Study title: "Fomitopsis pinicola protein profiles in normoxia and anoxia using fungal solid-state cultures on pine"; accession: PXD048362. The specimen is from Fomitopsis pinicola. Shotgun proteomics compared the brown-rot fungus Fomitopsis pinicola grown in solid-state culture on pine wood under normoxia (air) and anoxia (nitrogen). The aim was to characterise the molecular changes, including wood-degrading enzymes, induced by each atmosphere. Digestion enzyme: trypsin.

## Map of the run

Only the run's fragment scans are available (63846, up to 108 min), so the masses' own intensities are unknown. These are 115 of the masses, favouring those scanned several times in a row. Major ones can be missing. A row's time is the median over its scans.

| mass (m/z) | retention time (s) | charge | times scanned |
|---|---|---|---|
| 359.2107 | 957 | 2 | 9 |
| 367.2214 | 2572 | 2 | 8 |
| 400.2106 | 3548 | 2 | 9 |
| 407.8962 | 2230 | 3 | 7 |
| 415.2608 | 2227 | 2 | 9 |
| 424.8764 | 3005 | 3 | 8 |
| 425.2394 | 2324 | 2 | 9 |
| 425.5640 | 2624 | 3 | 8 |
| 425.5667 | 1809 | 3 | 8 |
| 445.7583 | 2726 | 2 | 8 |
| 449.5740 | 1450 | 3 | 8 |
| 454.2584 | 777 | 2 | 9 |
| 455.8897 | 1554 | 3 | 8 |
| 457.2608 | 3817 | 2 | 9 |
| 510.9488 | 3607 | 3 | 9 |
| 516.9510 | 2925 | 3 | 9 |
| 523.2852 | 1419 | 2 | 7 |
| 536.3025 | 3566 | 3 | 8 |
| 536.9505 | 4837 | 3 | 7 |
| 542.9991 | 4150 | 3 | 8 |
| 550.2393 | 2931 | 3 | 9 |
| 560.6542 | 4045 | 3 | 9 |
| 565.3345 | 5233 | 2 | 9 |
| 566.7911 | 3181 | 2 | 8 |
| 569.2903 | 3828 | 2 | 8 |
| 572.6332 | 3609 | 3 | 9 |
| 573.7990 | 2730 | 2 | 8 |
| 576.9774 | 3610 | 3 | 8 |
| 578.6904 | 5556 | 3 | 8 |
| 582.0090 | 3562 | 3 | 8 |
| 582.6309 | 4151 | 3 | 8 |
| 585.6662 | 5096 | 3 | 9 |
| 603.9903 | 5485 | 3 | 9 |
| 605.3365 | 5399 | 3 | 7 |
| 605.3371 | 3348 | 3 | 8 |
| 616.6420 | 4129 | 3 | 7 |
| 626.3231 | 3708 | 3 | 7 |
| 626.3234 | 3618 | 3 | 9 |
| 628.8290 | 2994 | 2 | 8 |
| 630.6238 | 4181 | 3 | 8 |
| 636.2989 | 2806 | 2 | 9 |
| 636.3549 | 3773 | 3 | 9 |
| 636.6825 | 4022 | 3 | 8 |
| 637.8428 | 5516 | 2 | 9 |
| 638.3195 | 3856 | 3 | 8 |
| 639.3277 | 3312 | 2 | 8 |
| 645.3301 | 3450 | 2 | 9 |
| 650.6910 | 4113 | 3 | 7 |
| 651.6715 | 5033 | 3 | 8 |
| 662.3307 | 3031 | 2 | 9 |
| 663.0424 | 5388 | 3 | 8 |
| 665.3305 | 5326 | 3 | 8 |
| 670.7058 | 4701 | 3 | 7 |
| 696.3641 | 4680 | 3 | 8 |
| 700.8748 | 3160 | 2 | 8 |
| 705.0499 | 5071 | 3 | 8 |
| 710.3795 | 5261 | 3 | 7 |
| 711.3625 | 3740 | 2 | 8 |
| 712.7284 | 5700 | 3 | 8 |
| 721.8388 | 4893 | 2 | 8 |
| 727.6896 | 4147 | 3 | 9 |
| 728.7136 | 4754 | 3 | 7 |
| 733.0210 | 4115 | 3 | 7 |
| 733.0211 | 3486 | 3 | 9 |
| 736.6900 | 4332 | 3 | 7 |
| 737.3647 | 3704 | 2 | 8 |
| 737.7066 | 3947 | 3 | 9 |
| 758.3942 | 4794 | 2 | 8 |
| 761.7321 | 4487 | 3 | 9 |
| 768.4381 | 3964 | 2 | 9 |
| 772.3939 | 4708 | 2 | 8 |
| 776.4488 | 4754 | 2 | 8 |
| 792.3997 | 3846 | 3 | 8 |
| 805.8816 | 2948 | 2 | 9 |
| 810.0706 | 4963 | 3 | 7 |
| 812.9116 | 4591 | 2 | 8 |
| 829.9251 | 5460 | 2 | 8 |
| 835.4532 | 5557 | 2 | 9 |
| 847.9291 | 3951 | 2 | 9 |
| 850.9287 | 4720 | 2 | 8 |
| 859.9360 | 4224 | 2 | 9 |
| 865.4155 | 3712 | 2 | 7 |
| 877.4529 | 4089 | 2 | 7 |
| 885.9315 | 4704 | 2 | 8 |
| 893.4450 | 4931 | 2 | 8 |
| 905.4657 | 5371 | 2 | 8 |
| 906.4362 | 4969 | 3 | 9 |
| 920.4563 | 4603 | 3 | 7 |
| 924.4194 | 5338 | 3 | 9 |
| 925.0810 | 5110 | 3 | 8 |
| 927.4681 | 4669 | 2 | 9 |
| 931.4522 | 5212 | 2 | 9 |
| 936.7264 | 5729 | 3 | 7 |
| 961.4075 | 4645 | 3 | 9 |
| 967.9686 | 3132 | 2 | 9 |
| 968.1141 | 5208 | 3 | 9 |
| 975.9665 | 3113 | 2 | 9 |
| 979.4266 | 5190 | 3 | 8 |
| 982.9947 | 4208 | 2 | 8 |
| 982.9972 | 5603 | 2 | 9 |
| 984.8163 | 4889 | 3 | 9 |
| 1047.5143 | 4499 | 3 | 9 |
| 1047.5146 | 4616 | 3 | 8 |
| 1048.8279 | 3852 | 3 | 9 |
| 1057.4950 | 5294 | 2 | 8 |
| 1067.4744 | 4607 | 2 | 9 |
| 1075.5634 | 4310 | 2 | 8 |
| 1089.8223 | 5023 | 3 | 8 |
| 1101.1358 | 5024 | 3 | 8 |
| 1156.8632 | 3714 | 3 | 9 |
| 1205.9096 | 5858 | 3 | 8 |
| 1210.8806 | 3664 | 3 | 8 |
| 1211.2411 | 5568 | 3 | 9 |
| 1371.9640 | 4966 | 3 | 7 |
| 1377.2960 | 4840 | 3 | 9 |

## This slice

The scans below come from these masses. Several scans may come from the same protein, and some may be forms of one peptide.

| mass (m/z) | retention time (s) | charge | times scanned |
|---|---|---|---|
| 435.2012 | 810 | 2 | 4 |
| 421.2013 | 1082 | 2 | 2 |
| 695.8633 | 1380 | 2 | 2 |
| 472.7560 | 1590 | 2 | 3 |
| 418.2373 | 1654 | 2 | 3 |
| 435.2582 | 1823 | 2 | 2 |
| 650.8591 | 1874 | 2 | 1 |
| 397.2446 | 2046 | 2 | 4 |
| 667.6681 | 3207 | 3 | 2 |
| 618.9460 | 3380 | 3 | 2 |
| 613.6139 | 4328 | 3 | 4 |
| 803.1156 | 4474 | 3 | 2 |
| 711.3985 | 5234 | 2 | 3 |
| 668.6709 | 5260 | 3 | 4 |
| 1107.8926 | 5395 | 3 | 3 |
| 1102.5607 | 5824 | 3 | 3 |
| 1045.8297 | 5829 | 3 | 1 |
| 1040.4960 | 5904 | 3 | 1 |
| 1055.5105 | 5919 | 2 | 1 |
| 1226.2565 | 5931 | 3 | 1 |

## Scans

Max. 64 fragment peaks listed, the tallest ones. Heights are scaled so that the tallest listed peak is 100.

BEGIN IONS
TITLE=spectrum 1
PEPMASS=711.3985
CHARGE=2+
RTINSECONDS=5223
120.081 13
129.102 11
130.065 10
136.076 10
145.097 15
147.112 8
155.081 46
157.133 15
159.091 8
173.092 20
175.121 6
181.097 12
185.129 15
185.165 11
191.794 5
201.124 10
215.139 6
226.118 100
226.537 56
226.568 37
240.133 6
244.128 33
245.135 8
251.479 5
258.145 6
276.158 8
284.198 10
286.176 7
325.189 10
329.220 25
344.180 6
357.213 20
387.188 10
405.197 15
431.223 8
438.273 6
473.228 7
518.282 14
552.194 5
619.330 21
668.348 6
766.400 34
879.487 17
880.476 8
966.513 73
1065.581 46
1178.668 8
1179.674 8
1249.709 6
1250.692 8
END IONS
Candidates, best first:
- ATALVSLFTLEEK (prob. 99%)
Peak annotations: {"147.112": "y1", "276.158": "y2", "405.197": "y3", "518.282": "y4", "619.330": "y5", "766.400": "y6", "879.487": "y7", "966.513": "y8", "1065.581": "y9", "1178.668": "y10", "1249.709": "y11", "173.092": "b2", "244.128": "b3", "357.213": "b4", "129.102": "y1-H2O", "258.145": "y2-H2O", "387.188": "y3-H2O", "155.081": "b2-H2O", "226.118": "b3-H2O", "438.273": "b5-H2O", "145.097": "a2", "329.220": "a4", "157.133": "int. AL-CO", "185.129": "int. AL", "201.124": "int. SL", "215.139": "int. TL", "284.198": "int. ALV", "286.176": "int. TAL", "344.180": "int. TLE", "120.081": "imm. F", "1179.674": "y10 13C"}

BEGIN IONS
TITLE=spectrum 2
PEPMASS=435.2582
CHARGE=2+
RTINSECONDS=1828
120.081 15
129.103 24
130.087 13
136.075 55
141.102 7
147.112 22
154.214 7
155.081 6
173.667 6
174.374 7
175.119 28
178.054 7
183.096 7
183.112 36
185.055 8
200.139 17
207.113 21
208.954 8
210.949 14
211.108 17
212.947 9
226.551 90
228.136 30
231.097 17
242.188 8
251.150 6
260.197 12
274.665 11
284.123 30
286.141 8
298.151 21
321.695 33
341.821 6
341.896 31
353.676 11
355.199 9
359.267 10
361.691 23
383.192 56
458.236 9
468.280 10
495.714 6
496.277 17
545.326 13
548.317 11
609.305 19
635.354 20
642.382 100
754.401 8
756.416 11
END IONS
Candidates, best first:
- INPGEVIK (prob. 99%)
Peak annotations: {"147.112": "y1", "260.197": "y2", "359.267": "y3", "545.326": "y5", "642.382": "y6", "321.695": "y6++", "756.416": "y7", "228.136": "b2", "129.103": "y1-H2O", "130.087": "y1-NH3", "242.188": "y2-H2O", "211.108": "b2-NH3", "200.139": "a2", "284.123": "int. PGE", "286.141": "int. GEV", "383.192": "int. PGEV", "496.277": "int. PGEVI"}

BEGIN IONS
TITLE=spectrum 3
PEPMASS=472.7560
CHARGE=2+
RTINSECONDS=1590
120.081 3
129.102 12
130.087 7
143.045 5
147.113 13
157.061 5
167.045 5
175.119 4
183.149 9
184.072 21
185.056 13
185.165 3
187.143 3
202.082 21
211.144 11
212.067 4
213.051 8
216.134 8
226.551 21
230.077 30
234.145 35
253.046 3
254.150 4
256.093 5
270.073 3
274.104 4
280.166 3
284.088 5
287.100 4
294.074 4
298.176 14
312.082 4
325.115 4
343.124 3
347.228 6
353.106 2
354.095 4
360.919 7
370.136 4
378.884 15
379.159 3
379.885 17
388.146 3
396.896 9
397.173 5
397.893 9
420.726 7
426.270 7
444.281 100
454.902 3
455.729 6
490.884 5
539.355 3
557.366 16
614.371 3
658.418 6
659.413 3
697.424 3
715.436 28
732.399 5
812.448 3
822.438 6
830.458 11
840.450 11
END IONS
Candidates, best first:
- NDGTLPLSK (prob. 99%)
Peak annotations: {"147.113": "y1", "234.145": "y2", "347.228": "y3", "444.281": "y4", "557.366": "y5", "658.418": "y6", "715.436": "y7", "830.458": "y8", "230.077": "b2", "287.100": "b3", "388.146": "b4", "129.102": "y1-H2O", "130.087": "y1-NH3", "216.134": "y2-H2O", "426.270": "y4-H2O", "539.355": "y5-H2O", "697.424": "y7-H2O", "812.448": "y8-H2O", "212.067": "b2-H2O", "213.051": "b2-NH3", "270.073": "b3-NH3", "370.136": "b4-H2O", "202.082": "a2", "183.149": "int. LP-CO", "211.144": "int. LP", "256.093": "int. DGT-H2O", "274.104": "int. DGT", "280.166": "int. PLS-H2O", "298.176": "int. PLS"}

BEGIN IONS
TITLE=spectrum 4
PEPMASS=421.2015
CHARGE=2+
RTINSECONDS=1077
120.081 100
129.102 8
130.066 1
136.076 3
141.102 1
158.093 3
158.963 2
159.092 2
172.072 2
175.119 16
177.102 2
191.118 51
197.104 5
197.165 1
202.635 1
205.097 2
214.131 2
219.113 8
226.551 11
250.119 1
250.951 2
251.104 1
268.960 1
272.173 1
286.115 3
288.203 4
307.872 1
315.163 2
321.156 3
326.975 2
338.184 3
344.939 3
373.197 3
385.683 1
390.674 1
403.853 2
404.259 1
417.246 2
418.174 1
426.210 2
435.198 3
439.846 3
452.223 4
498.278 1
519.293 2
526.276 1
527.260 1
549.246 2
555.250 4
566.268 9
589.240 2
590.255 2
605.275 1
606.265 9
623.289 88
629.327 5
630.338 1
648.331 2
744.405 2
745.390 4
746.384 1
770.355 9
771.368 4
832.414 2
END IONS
Candidates, best first:
- AFGNNYR (prob. 99%)
Peak annotations: {"175.119": "y1", "338.184": "y2", "452.223": "y3", "566.268": "y4", "623.289": "y5", "770.355": "y6", "385.683": "y6++", "219.113": "b2", "158.093": "y1-NH3", "321.156": "y2-NH3", "435.198": "y3-NH3", "549.246": "y4-NH3", "606.265": "y5-NH3", "191.118": "a2", "172.072": "int. GN", "177.102": "int. FG-CO", "205.097": "int. FG", "286.115": "int. GNN", "120.081": "imm. F", "136.076": "imm. Y"}
Looks chimeric with: GRDPEIR (2+), giving b2 214.131, y2 288.203, y3 417.246, b4 426.210, b5 555.250, y5 629.327

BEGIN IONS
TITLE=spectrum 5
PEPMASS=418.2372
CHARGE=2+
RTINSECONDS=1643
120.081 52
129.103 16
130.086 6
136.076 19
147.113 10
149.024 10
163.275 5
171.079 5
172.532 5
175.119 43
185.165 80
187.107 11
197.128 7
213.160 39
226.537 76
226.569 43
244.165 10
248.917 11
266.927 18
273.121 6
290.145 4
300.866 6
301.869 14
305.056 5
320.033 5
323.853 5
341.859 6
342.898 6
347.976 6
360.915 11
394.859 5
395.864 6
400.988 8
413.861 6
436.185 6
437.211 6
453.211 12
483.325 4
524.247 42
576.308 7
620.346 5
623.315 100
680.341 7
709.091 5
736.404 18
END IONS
Candidates, best first:
- VLVAYDR (prob. 99%)
Peak annotations: {"175.119": "y1", "290.145": "y2", "453.211": "y3", "524.247": "y4", "623.315": "y5", "736.404": "y6", "213.160": "b2", "273.121": "y2-NH3", "436.185": "y3-NH3", "185.165": "a2", "136.076": "imm. Y"}

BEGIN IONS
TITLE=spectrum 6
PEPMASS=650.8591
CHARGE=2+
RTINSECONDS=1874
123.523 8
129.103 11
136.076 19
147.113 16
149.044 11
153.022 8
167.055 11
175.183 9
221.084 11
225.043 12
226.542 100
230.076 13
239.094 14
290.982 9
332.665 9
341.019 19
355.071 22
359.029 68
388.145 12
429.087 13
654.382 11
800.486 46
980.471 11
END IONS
Against scan 3, the neutral mass is about 356.21 Da heavier. Shared peaks include that scan's b2, b4 and y1. Moved by the same mass: scan 3's y4 to 800.486 (y7 here).
Candidates, best first:
- NDGTLPLSKDIK (prob. 90%)
Peak annotations: {"147.113": "y1", "800.486": "y7", "230.076": "b2", "388.145": "b4", "129.103": "y1-H2O"}

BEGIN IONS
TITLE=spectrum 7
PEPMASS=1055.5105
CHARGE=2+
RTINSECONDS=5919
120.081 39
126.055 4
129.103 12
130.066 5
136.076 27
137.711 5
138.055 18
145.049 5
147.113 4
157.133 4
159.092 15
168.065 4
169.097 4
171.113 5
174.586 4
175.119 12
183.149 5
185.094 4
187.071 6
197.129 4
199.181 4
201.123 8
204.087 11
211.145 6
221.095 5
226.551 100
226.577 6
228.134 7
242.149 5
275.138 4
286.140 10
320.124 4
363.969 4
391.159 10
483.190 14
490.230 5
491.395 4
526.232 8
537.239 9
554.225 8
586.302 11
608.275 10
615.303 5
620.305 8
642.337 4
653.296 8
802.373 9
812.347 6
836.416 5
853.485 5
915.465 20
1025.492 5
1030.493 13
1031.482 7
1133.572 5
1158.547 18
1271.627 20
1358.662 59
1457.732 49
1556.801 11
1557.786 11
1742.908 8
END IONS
Candidates, best first:
- YGFDAVVSLQDLSEFYTR (prob. 99%)
Peak annotations: {"175.119": "y1", "586.302": "y4", "802.373": "y6", "915.465": "y7", "1030.493": "y8", "1158.547": "y9", "1271.627": "y10", "1358.662": "y11", "1457.732": "y12", "1556.801": "y13", "221.095": "b2", "483.190": "b4", "554.225": "b5", "653.296": "b6", "526.232": "a5", "171.113": "int. AV", "187.071": "int. DA", "201.123": "int. SL", "242.149": "int. LQ", "286.140": "int. DAV", "320.124": "int. GFD", "120.081": "imm. F", "136.076": "imm. Y"}

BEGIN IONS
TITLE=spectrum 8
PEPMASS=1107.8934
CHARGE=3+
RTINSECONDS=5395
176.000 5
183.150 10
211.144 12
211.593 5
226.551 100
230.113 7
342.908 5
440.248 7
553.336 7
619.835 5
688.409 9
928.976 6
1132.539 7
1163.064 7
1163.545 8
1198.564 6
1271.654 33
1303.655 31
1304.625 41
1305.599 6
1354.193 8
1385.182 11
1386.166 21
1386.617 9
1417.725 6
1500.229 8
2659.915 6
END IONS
Candidates, best first:
- LPITQYPLAYVNEVAMTDM(ox)SLRPSATNPGR (prob. 30%)
- LPITQYPLAYVNEVAM(ox)TDMSLRPSATNPGR (prob. 30%)
- other (prob. 40%)
Peak annotations for the first candidate: {"1417.725": "y13", "1163.064": "y21++", "1198.564": "y22++", "1303.655": "y24++", "1385.182": "y25++", "211.144": "b2", "553.336": "b5", "1354.193": "b24++", "1271.654": "y24-CH4SO++", "183.150": "a2"}

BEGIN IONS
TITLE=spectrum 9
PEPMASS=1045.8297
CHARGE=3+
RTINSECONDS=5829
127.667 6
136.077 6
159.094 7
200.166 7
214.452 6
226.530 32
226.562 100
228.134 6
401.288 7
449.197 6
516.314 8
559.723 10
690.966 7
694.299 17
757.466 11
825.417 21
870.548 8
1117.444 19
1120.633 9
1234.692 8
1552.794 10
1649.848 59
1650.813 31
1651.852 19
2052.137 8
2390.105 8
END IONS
Candidates, best first:
- VGAFM(ox)C(cam)SYNAVNGVPSC(cam)ANSYLLQDILR (prob. 90%)
Peak annotations: {"401.288": "y3", "516.314": "y4", "757.466": "y6", "870.548": "y7", "1120.633": "y9", "1234.692": "y10", "1552.794": "y13", "1649.848": "y14", "825.417": "y14++", "228.134": "b3", "1117.444": "b10", "136.077": "imm. Y"}

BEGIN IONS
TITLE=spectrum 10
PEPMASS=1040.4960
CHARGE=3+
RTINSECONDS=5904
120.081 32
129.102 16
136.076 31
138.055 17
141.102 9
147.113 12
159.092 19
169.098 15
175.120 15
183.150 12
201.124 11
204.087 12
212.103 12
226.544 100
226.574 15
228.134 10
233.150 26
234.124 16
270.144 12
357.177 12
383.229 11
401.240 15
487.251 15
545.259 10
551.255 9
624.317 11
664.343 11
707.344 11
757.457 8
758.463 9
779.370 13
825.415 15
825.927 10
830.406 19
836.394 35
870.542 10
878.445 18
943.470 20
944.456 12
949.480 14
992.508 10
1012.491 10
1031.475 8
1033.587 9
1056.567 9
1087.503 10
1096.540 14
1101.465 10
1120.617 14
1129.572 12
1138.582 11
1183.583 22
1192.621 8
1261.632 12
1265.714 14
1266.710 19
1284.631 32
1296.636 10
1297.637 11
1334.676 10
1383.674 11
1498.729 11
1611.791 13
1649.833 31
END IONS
Compared with scan 9, this peptide measures about 16.00 Da lighter. Shared peaks include that scan's b3, y6, y7, y9, y14 and y14++. Moved by the same mass: that scan's b10 to 1101.465.
Candidates, best first:
- VGAFMC(cam)SYNAVNGVPSC(cam)ANSYLLQDILR (prob. 90%)
Peak annotations: {"175.120": "y1", "757.457": "y6", "870.542": "y7", "1033.587": "y8", "1120.617": "y9", "1649.833": "y14", "825.415": "y14++", "228.134": "b3", "1101.465": "b10", "129.102": "a2", "357.177": "int. LQD", "120.081": "imm. F", "136.076": "imm. Y"}

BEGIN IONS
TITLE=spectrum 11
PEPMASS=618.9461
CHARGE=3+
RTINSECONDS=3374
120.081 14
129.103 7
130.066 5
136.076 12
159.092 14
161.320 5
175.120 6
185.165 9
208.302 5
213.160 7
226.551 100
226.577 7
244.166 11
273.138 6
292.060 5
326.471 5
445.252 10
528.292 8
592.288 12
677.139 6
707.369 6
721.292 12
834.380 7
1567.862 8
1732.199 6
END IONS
Candidates, best first:
- HYAAYDLENWM(ox)GNVR (prob. 90%)
Peak annotations: {"175.120": "y1", "445.252": "y4", "592.288": "y5", "721.292": "b6", "834.380": "b7", "528.292": "y5-CH4SO", "273.138": "a2", "136.076": "imm. Y", "159.092": "imm. W"}

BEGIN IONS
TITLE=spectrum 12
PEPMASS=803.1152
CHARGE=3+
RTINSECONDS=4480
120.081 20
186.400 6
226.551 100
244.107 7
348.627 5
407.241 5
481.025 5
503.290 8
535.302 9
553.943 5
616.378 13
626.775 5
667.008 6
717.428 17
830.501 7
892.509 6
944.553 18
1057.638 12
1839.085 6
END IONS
Candidates, best first:
- LHGVQPLSSQTTTLNLTLGSLAR (prob. 90%)
Peak annotations: {"503.290": "y5", "616.378": "y6", "717.428": "y7", "830.501": "y8", "944.553": "y9", "1057.638": "y10", "407.241": "b4", "535.302": "b5"}

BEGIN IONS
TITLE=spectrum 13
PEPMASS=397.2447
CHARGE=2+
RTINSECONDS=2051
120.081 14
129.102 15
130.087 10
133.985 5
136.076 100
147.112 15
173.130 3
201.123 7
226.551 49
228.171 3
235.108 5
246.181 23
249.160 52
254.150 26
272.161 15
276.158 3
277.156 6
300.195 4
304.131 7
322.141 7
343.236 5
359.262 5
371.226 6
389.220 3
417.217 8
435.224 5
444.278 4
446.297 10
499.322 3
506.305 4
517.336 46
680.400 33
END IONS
Candidates, best first:
- LYASLVK (prob. 99%)
Peak annotations: {"147.112": "y1", "246.181": "y2", "359.262": "y3", "446.297": "y4", "517.336": "y5", "680.400": "y6", "277.156": "b2", "435.224": "b4", "129.102": "y1-H2O", "130.087": "y1-NH3", "228.171": "y2-H2O", "499.322": "y5-H2O", "417.217": "b4-H2O", "249.160": "a2", "173.130": "int. SL-CO", "201.123": "int. SL", "235.108": "int. YA", "254.150": "int. ASL-H2O", "272.161": "int. ASL", "304.131": "int. YAS-H2O", "322.141": "int. YAS", "371.226": "int. ASLV", "136.076": "imm. Y"}

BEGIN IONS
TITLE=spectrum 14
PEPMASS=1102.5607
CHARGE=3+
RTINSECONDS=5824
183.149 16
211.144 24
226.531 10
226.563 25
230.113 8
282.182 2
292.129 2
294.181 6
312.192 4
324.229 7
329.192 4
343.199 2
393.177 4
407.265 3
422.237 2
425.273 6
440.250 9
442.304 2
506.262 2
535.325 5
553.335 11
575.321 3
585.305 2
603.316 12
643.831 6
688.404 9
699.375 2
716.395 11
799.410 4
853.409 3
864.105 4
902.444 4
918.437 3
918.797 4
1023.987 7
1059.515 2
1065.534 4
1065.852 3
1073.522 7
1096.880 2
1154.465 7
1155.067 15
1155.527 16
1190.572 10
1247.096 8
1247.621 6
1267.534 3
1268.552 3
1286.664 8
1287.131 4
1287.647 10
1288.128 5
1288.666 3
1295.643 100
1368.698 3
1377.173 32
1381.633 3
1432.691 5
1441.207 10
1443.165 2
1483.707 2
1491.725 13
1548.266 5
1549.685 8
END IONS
Candidates, best first:
- LPITQYPLAYVNEVAMTDMSLRPSATNPGR (prob. 90%)
Peak annotations: {"329.192": "y3", "799.410": "y8", "1286.664": "y12", "643.831": "y12++", "902.444": "y17++", "1023.987": "y19++", "1073.522": "y20++", "1155.067": "y21++", "1190.572": "y22++", "1295.643": "y24++", "1377.173": "y25++", "1441.207": "y26++", "1491.725": "y27++", "1548.266": "y28++", "211.144": "b2", "324.229": "b3", "425.273": "b4", "553.335": "b5", "716.395": "b6", "1287.131": "y24-NH3++", "1432.691": "y26-NH3++", "407.265": "b4-H2O", "535.325": "b5-H2O", "699.375": "b6-NH3", "183.149": "a2", "688.404": "a6", "1096.880": "precursor-NH3+++", "230.113": "int. TQ", "282.182": "int. PLA", "292.129": "int. QY", "294.181": "int. PIT-H2O", "312.192": "int. PIT", "343.199": "int. ITQ", "393.177": "int. TQY", "440.250": "int. PITQ", "506.262": "int. ITQY", "603.316": "int. PITQY"}

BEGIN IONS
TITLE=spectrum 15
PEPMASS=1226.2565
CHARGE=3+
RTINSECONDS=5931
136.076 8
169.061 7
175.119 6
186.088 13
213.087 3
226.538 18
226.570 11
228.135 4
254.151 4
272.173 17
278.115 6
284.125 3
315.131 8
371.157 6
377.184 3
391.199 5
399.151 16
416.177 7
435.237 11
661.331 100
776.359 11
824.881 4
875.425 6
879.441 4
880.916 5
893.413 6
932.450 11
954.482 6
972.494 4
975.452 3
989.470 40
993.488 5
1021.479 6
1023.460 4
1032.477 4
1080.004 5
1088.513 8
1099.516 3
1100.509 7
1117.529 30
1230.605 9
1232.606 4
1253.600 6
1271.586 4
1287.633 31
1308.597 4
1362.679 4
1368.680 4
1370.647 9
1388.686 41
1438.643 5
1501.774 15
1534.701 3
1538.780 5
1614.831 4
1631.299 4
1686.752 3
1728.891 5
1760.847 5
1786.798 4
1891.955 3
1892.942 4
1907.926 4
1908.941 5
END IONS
Candidates, best first:
- GQETPGEDPFHLQSYVYNLITGLQGGVDPEYPR (prob. 99%)
Peak annotations: {"175.119": "y1", "272.173": "y2", "435.237": "y3", "661.331": "y5", "776.359": "y6", "875.425": "y7", "932.450": "y8", "989.470": "y9", "1117.529": "y10", "1230.605": "y11", "1287.633": "y12", "1388.686": "y13", "1501.774": "y14", "1614.831": "y15", "1728.891": "y16", "1891.955": "y17", "1631.299": "y29++", "186.088": "b2", "315.131": "b3", "416.177": "b4", "1308.597": "b12", "1686.752": "b15", "893.413": "b16++", "1088.513": "b19++", "1099.516": "y10-H2O", "1100.509": "y10-NH3", "169.061": "b2-NH3", "399.151": "b4-NH3", "1023.460": "b18-NH3++", "1080.004": "b19-NH3++", "213.087": "int. DP", "228.135": "int. NL", "278.115": "int. YN", "284.125": "int. PGE", "377.184": "int. VYN", "391.199": "int. YNL", "136.076": "imm. Y"}

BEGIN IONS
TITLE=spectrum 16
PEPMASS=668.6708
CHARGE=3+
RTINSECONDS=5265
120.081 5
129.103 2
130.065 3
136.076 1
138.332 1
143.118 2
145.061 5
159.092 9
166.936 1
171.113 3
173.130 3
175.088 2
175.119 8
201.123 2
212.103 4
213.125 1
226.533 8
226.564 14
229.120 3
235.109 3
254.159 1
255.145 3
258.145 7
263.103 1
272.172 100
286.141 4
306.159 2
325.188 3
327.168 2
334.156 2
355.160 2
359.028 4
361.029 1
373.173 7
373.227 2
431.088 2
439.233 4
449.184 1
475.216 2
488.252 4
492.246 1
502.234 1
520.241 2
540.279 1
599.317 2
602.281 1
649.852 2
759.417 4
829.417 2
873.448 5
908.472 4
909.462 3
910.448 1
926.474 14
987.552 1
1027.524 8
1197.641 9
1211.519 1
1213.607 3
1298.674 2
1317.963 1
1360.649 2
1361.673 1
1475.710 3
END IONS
Candidates, best first:
- SGLDFWTPNINPFKDPR (prob. 99%)
Peak annotations: {"175.119": "y1", "272.172": "y2", "759.417": "y6", "1197.641": "y10", "599.317": "y10++", "1298.674": "y11", "649.852": "y11++", "145.061": "b2", "258.145": "b3", "373.173": "b4", "520.241": "b5", "254.159": "y2-H2O", "255.145": "y2-NH3", "355.160": "b4-H2O", "502.234": "b5-H2O", "492.246": "a5", "143.118": "int. GL-CO", "171.113": "int. GL", "201.123": "int. LD-CO", "212.103": "int. PN", "229.120": "int. LD", "235.109": "int. DF-CO", "263.103": "int. DF", "286.141": "int. GLD", "306.159": "int. FW-CO", "325.188": "int. PNI", "334.156": "int. FW", "373.227": "int. PFK", "439.233": "int. PNIN", "449.184": "int. DFW", "488.252": "int. PFKD", "120.081": "imm. F", "159.092": "imm. W"}

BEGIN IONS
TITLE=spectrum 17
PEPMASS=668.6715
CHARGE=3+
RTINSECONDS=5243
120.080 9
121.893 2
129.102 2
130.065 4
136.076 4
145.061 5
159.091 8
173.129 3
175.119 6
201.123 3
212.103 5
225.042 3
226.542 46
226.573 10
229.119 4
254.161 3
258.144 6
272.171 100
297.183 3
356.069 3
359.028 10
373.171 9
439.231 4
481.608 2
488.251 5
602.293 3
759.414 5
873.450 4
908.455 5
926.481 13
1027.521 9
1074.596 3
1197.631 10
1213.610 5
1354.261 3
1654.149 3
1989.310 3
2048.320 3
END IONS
The same precursor as scan 16 and at about the same time. Recurring here: that scan's b2, b3, b4, y1, y2, y6 and y10.
Candidates, best first:
- SGLDFWTPNINPFKDPR (prob. 99%)
Peak annotations: {"175.119": "y1", "272.171": "y2", "759.414": "y6", "873.450": "y7", "1197.631": "y10", "145.061": "b2", "258.144": "b3", "373.171": "b4", "254.161": "y2-H2O", "201.123": "int. LD-CO", "212.103": "int. PN", "229.119": "int. LD", "439.231": "int. PNIN", "488.251": "int. PFKD", "120.080": "imm. F", "159.091": "imm. W"}

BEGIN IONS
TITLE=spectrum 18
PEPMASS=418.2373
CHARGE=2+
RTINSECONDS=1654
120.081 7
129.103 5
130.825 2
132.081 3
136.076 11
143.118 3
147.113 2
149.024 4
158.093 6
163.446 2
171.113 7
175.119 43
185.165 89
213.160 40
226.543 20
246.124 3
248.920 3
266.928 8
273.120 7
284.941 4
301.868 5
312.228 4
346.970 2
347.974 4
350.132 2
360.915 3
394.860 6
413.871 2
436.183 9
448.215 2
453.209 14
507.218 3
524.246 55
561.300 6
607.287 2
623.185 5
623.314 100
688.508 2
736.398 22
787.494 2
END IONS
The same precursor as scan 5 and at about the same time. Shared peaks include scan 5's b2, y1, y3, y4, y5 and y6.
Candidates, best first:
- VLVAYDR (prob. 99%)
Peak annotations: {"175.119": "y1", "453.209": "y3", "524.246": "y4", "623.314": "y5", "736.398": "y6", "213.160": "b2", "312.228": "b3", "158.093": "y1-NH3", "273.120": "y2-NH3", "436.183": "y3-NH3", "507.218": "y4-NH3", "185.165": "a2", "143.118": "int. VA-CO", "171.113": "int. VA", "350.132": "int. AYD", "136.076": "imm. Y"}

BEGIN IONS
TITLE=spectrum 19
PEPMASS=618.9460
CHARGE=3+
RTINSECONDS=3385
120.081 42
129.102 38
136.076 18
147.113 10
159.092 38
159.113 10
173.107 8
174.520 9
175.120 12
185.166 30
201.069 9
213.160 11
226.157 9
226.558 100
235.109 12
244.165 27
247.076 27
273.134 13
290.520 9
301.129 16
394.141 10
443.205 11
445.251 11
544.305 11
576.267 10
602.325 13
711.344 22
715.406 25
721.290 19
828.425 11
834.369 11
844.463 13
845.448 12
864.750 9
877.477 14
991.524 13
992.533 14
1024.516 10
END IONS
The same precursor as scan 11 and at about the same time. Shared peaks include that scan's b6, b7, y1 and y4.
Candidates, best first:
- HYAAYDLENWM(ox)GNVR (prob. 90%)
Peak annotations: {"175.120": "y1", "445.251": "y4", "301.129": "b2", "443.205": "b4", "721.290": "b6", "834.369": "b7", "273.134": "a2", "136.076": "imm. Y", "159.092": "imm. W"}
Looks chimeric with: MDFEINNINK (2+), giving y1 147.113, b2 247.076, b3 394.141, y5 602.325, y6 715.406, y8 991.524

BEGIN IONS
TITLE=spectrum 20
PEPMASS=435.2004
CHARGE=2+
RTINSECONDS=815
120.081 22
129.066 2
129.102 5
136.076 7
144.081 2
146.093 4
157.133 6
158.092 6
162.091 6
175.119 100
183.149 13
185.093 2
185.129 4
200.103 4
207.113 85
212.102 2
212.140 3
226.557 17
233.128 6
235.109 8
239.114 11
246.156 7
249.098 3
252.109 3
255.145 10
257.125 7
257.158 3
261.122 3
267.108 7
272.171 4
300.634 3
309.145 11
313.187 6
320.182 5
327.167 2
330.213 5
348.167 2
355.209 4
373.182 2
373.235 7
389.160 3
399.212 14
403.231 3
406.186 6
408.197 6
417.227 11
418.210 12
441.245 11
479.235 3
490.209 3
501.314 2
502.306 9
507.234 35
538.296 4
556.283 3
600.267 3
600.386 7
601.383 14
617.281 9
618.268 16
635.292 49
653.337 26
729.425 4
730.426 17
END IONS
Candidates, best first:
- SFQTC(cam)AR (prob. 99%)
Peak annotations: {"175.119": "y1", "246.156": "y2", "406.186": "y3", "507.234": "y4", "635.292": "y5", "235.109": "b2", "158.092": "y1-NH3", "389.160": "y3-NH3", "490.209": "y4-NH3", "617.281": "y5-H2O", "618.268": "y5-NH3", "309.145": "y5-H2O++", "207.113": "a2", "120.081": "imm. F"}
Looks chimeric with: LAQQPIPSNHAK (3+), giving b2 185.129, b3 313.187, y3 355.209, b4 441.245, b5 538.296, y5 556.283, y6 653.337

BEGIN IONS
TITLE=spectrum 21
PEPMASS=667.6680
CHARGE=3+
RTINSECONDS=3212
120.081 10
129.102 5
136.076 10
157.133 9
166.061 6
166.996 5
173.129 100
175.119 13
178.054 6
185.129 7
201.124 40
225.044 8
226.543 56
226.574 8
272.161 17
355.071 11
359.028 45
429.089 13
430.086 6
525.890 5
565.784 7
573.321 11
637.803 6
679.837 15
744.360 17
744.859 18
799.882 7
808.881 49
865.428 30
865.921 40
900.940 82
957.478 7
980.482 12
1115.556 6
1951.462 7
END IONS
Candidates, best first:
- SIALEEVELEEADNRQR (prob. 99%)
Peak annotations: {"175.119": "y1", "573.321": "y4", "565.784": "y9++", "679.837": "y11++", "744.360": "y12++", "808.881": "y13++", "865.428": "y14++", "900.940": "y15++", "957.478": "y16++", "201.124": "b2", "272.161": "b3", "799.882": "y13-H2O++", "173.129": "a2", "157.133": "int. IA-CO", "185.129": "int. IA", "744.859": "y12++ 13C"}

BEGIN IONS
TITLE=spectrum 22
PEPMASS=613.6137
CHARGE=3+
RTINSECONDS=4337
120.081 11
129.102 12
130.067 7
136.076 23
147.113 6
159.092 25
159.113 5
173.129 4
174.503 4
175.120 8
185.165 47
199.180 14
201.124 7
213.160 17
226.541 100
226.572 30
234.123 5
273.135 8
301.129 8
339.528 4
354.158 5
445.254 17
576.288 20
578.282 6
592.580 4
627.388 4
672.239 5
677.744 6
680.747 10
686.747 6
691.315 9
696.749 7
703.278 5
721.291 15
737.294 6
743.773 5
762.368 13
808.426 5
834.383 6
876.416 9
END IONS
Relative to scan 19, the neutral mass is about 16.00 Da lighter. Recurring here: scan 19's b2, b6, b7, y1 and y4.
Candidates, best first:
- HYAAYDLENWMGNVR (prob. 99%)
Peak annotations: {"175.120": "y1", "445.254": "y4", "576.288": "y5", "762.368": "y6", "876.416": "y7", "301.129": "b2", "721.291": "b6", "834.383": "b7", "354.158": "b3-H2O", "703.278": "b6-H2O", "273.135": "a2", "136.076": "imm. Y", "159.092": "imm. W"}

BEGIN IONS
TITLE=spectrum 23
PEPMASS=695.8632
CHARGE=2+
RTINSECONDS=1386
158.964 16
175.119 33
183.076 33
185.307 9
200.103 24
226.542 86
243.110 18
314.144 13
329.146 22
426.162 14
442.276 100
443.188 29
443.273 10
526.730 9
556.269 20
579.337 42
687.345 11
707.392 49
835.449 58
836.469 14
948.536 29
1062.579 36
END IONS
Candidates, best first:
- (ac)-SAQNLQQHPAVR (prob. 99%)
Peak annotations: {"175.119": "y1", "442.276": "y4", "579.337": "y5", "707.392": "y6", "835.449": "y7", "948.536": "y8", "1062.579": "y9", "329.146": "b3", "443.188": "b4", "556.269": "b5", "183.076": "b2-H2O", "426.162": "b4-NH3", "687.345": "precursor-NH3++", "200.103": "int. AQ", "243.110": "int. QN", "314.144": "int. AQN"}

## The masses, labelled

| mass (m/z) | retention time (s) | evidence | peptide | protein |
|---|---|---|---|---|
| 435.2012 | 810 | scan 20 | SFQTC(cam)AR | xylan 1,4-beta-xylosidase (S8E7L3) |
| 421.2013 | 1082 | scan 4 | AFGNNYR | xylan 1,4-beta-xylosidase (S8E7L3) |
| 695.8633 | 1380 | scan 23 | (ac)-SAQNLQQHPAVR | Protein YOP1 (S8E4K5) |
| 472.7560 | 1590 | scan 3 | NDGTLPLSK | xylan 1,4-beta-xylosidase (S8E7L3) |
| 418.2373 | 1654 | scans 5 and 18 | VLVAYDR | xylan 1,4-beta-xylosidase (S8E7L3) |
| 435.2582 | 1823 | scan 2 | INPGEVIK | DnaJ-domain-containing protein (S8FK32) |
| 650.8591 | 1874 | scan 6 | NDGTLPLSKDIK | xylan 1,4-beta-xylosidase (S8E7L3) |
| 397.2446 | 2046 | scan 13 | LYASLVK | xylan 1,4-beta-xylosidase (S8E7L3) |
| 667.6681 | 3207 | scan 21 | SIALEEVELEEADNRQR | DnaJ-domain-containing protein (S8FK32) |
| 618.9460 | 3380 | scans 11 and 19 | HYAAYDLENWM(ox)GNVR | xylan 1,4-beta-xylosidase (S8E7L3) |
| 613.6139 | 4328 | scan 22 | HYAAYDLENWMGNVR | xylan 1,4-beta-xylosidase (S8E7L3) |
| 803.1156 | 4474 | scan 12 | LHGVQPLSSQTTTLNLTLGSLAR | xylan 1,4-beta-xylosidase (S8E7L3) |
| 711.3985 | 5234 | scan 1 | ATALVSLFTLEEK | xylan 1,4-beta-xylosidase (S8E7L3) |
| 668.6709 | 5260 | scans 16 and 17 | SGLDFWTPNINPFKDPR | xylan 1,4-beta-xylosidase (S8E7L3) |
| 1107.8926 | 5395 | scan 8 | LPITQYPLAYVNEVAMTDM(ox)SLRPSATNPGR (only a guess) | xylan 1,4-beta-xylosidase (S8E7L3), if the peptide is right |
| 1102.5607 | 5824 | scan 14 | LPITQYPLAYVNEVAMTDMSLRPSATNPGR | xylan 1,4-beta-xylosidase (S8E7L3) |
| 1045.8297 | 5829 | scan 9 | VGAFM(ox)C(cam)SYNAVNGVPSC(cam)ANSYLLQDILR | xylan 1,4-beta-xylosidase (S8E7L3) |
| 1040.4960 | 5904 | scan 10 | VGAFMC(cam)SYNAVNGVPSC(cam)ANSYLLQDILR | xylan 1,4-beta-xylosidase (S8E7L3) |
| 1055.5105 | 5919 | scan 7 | YGFDAVVSLQDLSEFYTR | xylan 1,4-beta-xylosidase (S8E7L3) |
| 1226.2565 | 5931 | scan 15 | GQETPGEDPFHLQSYVYNLITGLQGGVDPEYPR | xylan 1,4-beta-xylosidase (S8E7L3) |

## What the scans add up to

- Scans 1, 3, 4, 5, 6, 7, 9, 10, 11, 12, 13, 14, 15, 16, 17, 18, 19, 20 and 22: 14 peptides of xylan 1,4-beta-xylosidase (FOMPIDRAFT_85022, S8E7L3, Fomitopsis schrenkii). These scans cover residues 44-56, 133-156, 160-192, 199-238, 242-269, 346-352, 394-405, 566-595 and 686-715 of its 759 residues. Scan 8 may belong here too.
- Scans 2 and 21: 2 peptides of DnaJ-domain-containing protein (FOMPIDRAFT_1023061, S8FK32, Fomitopsis schrenkii). These scans cover residues 293-300 and 359-375 of its 398 residues.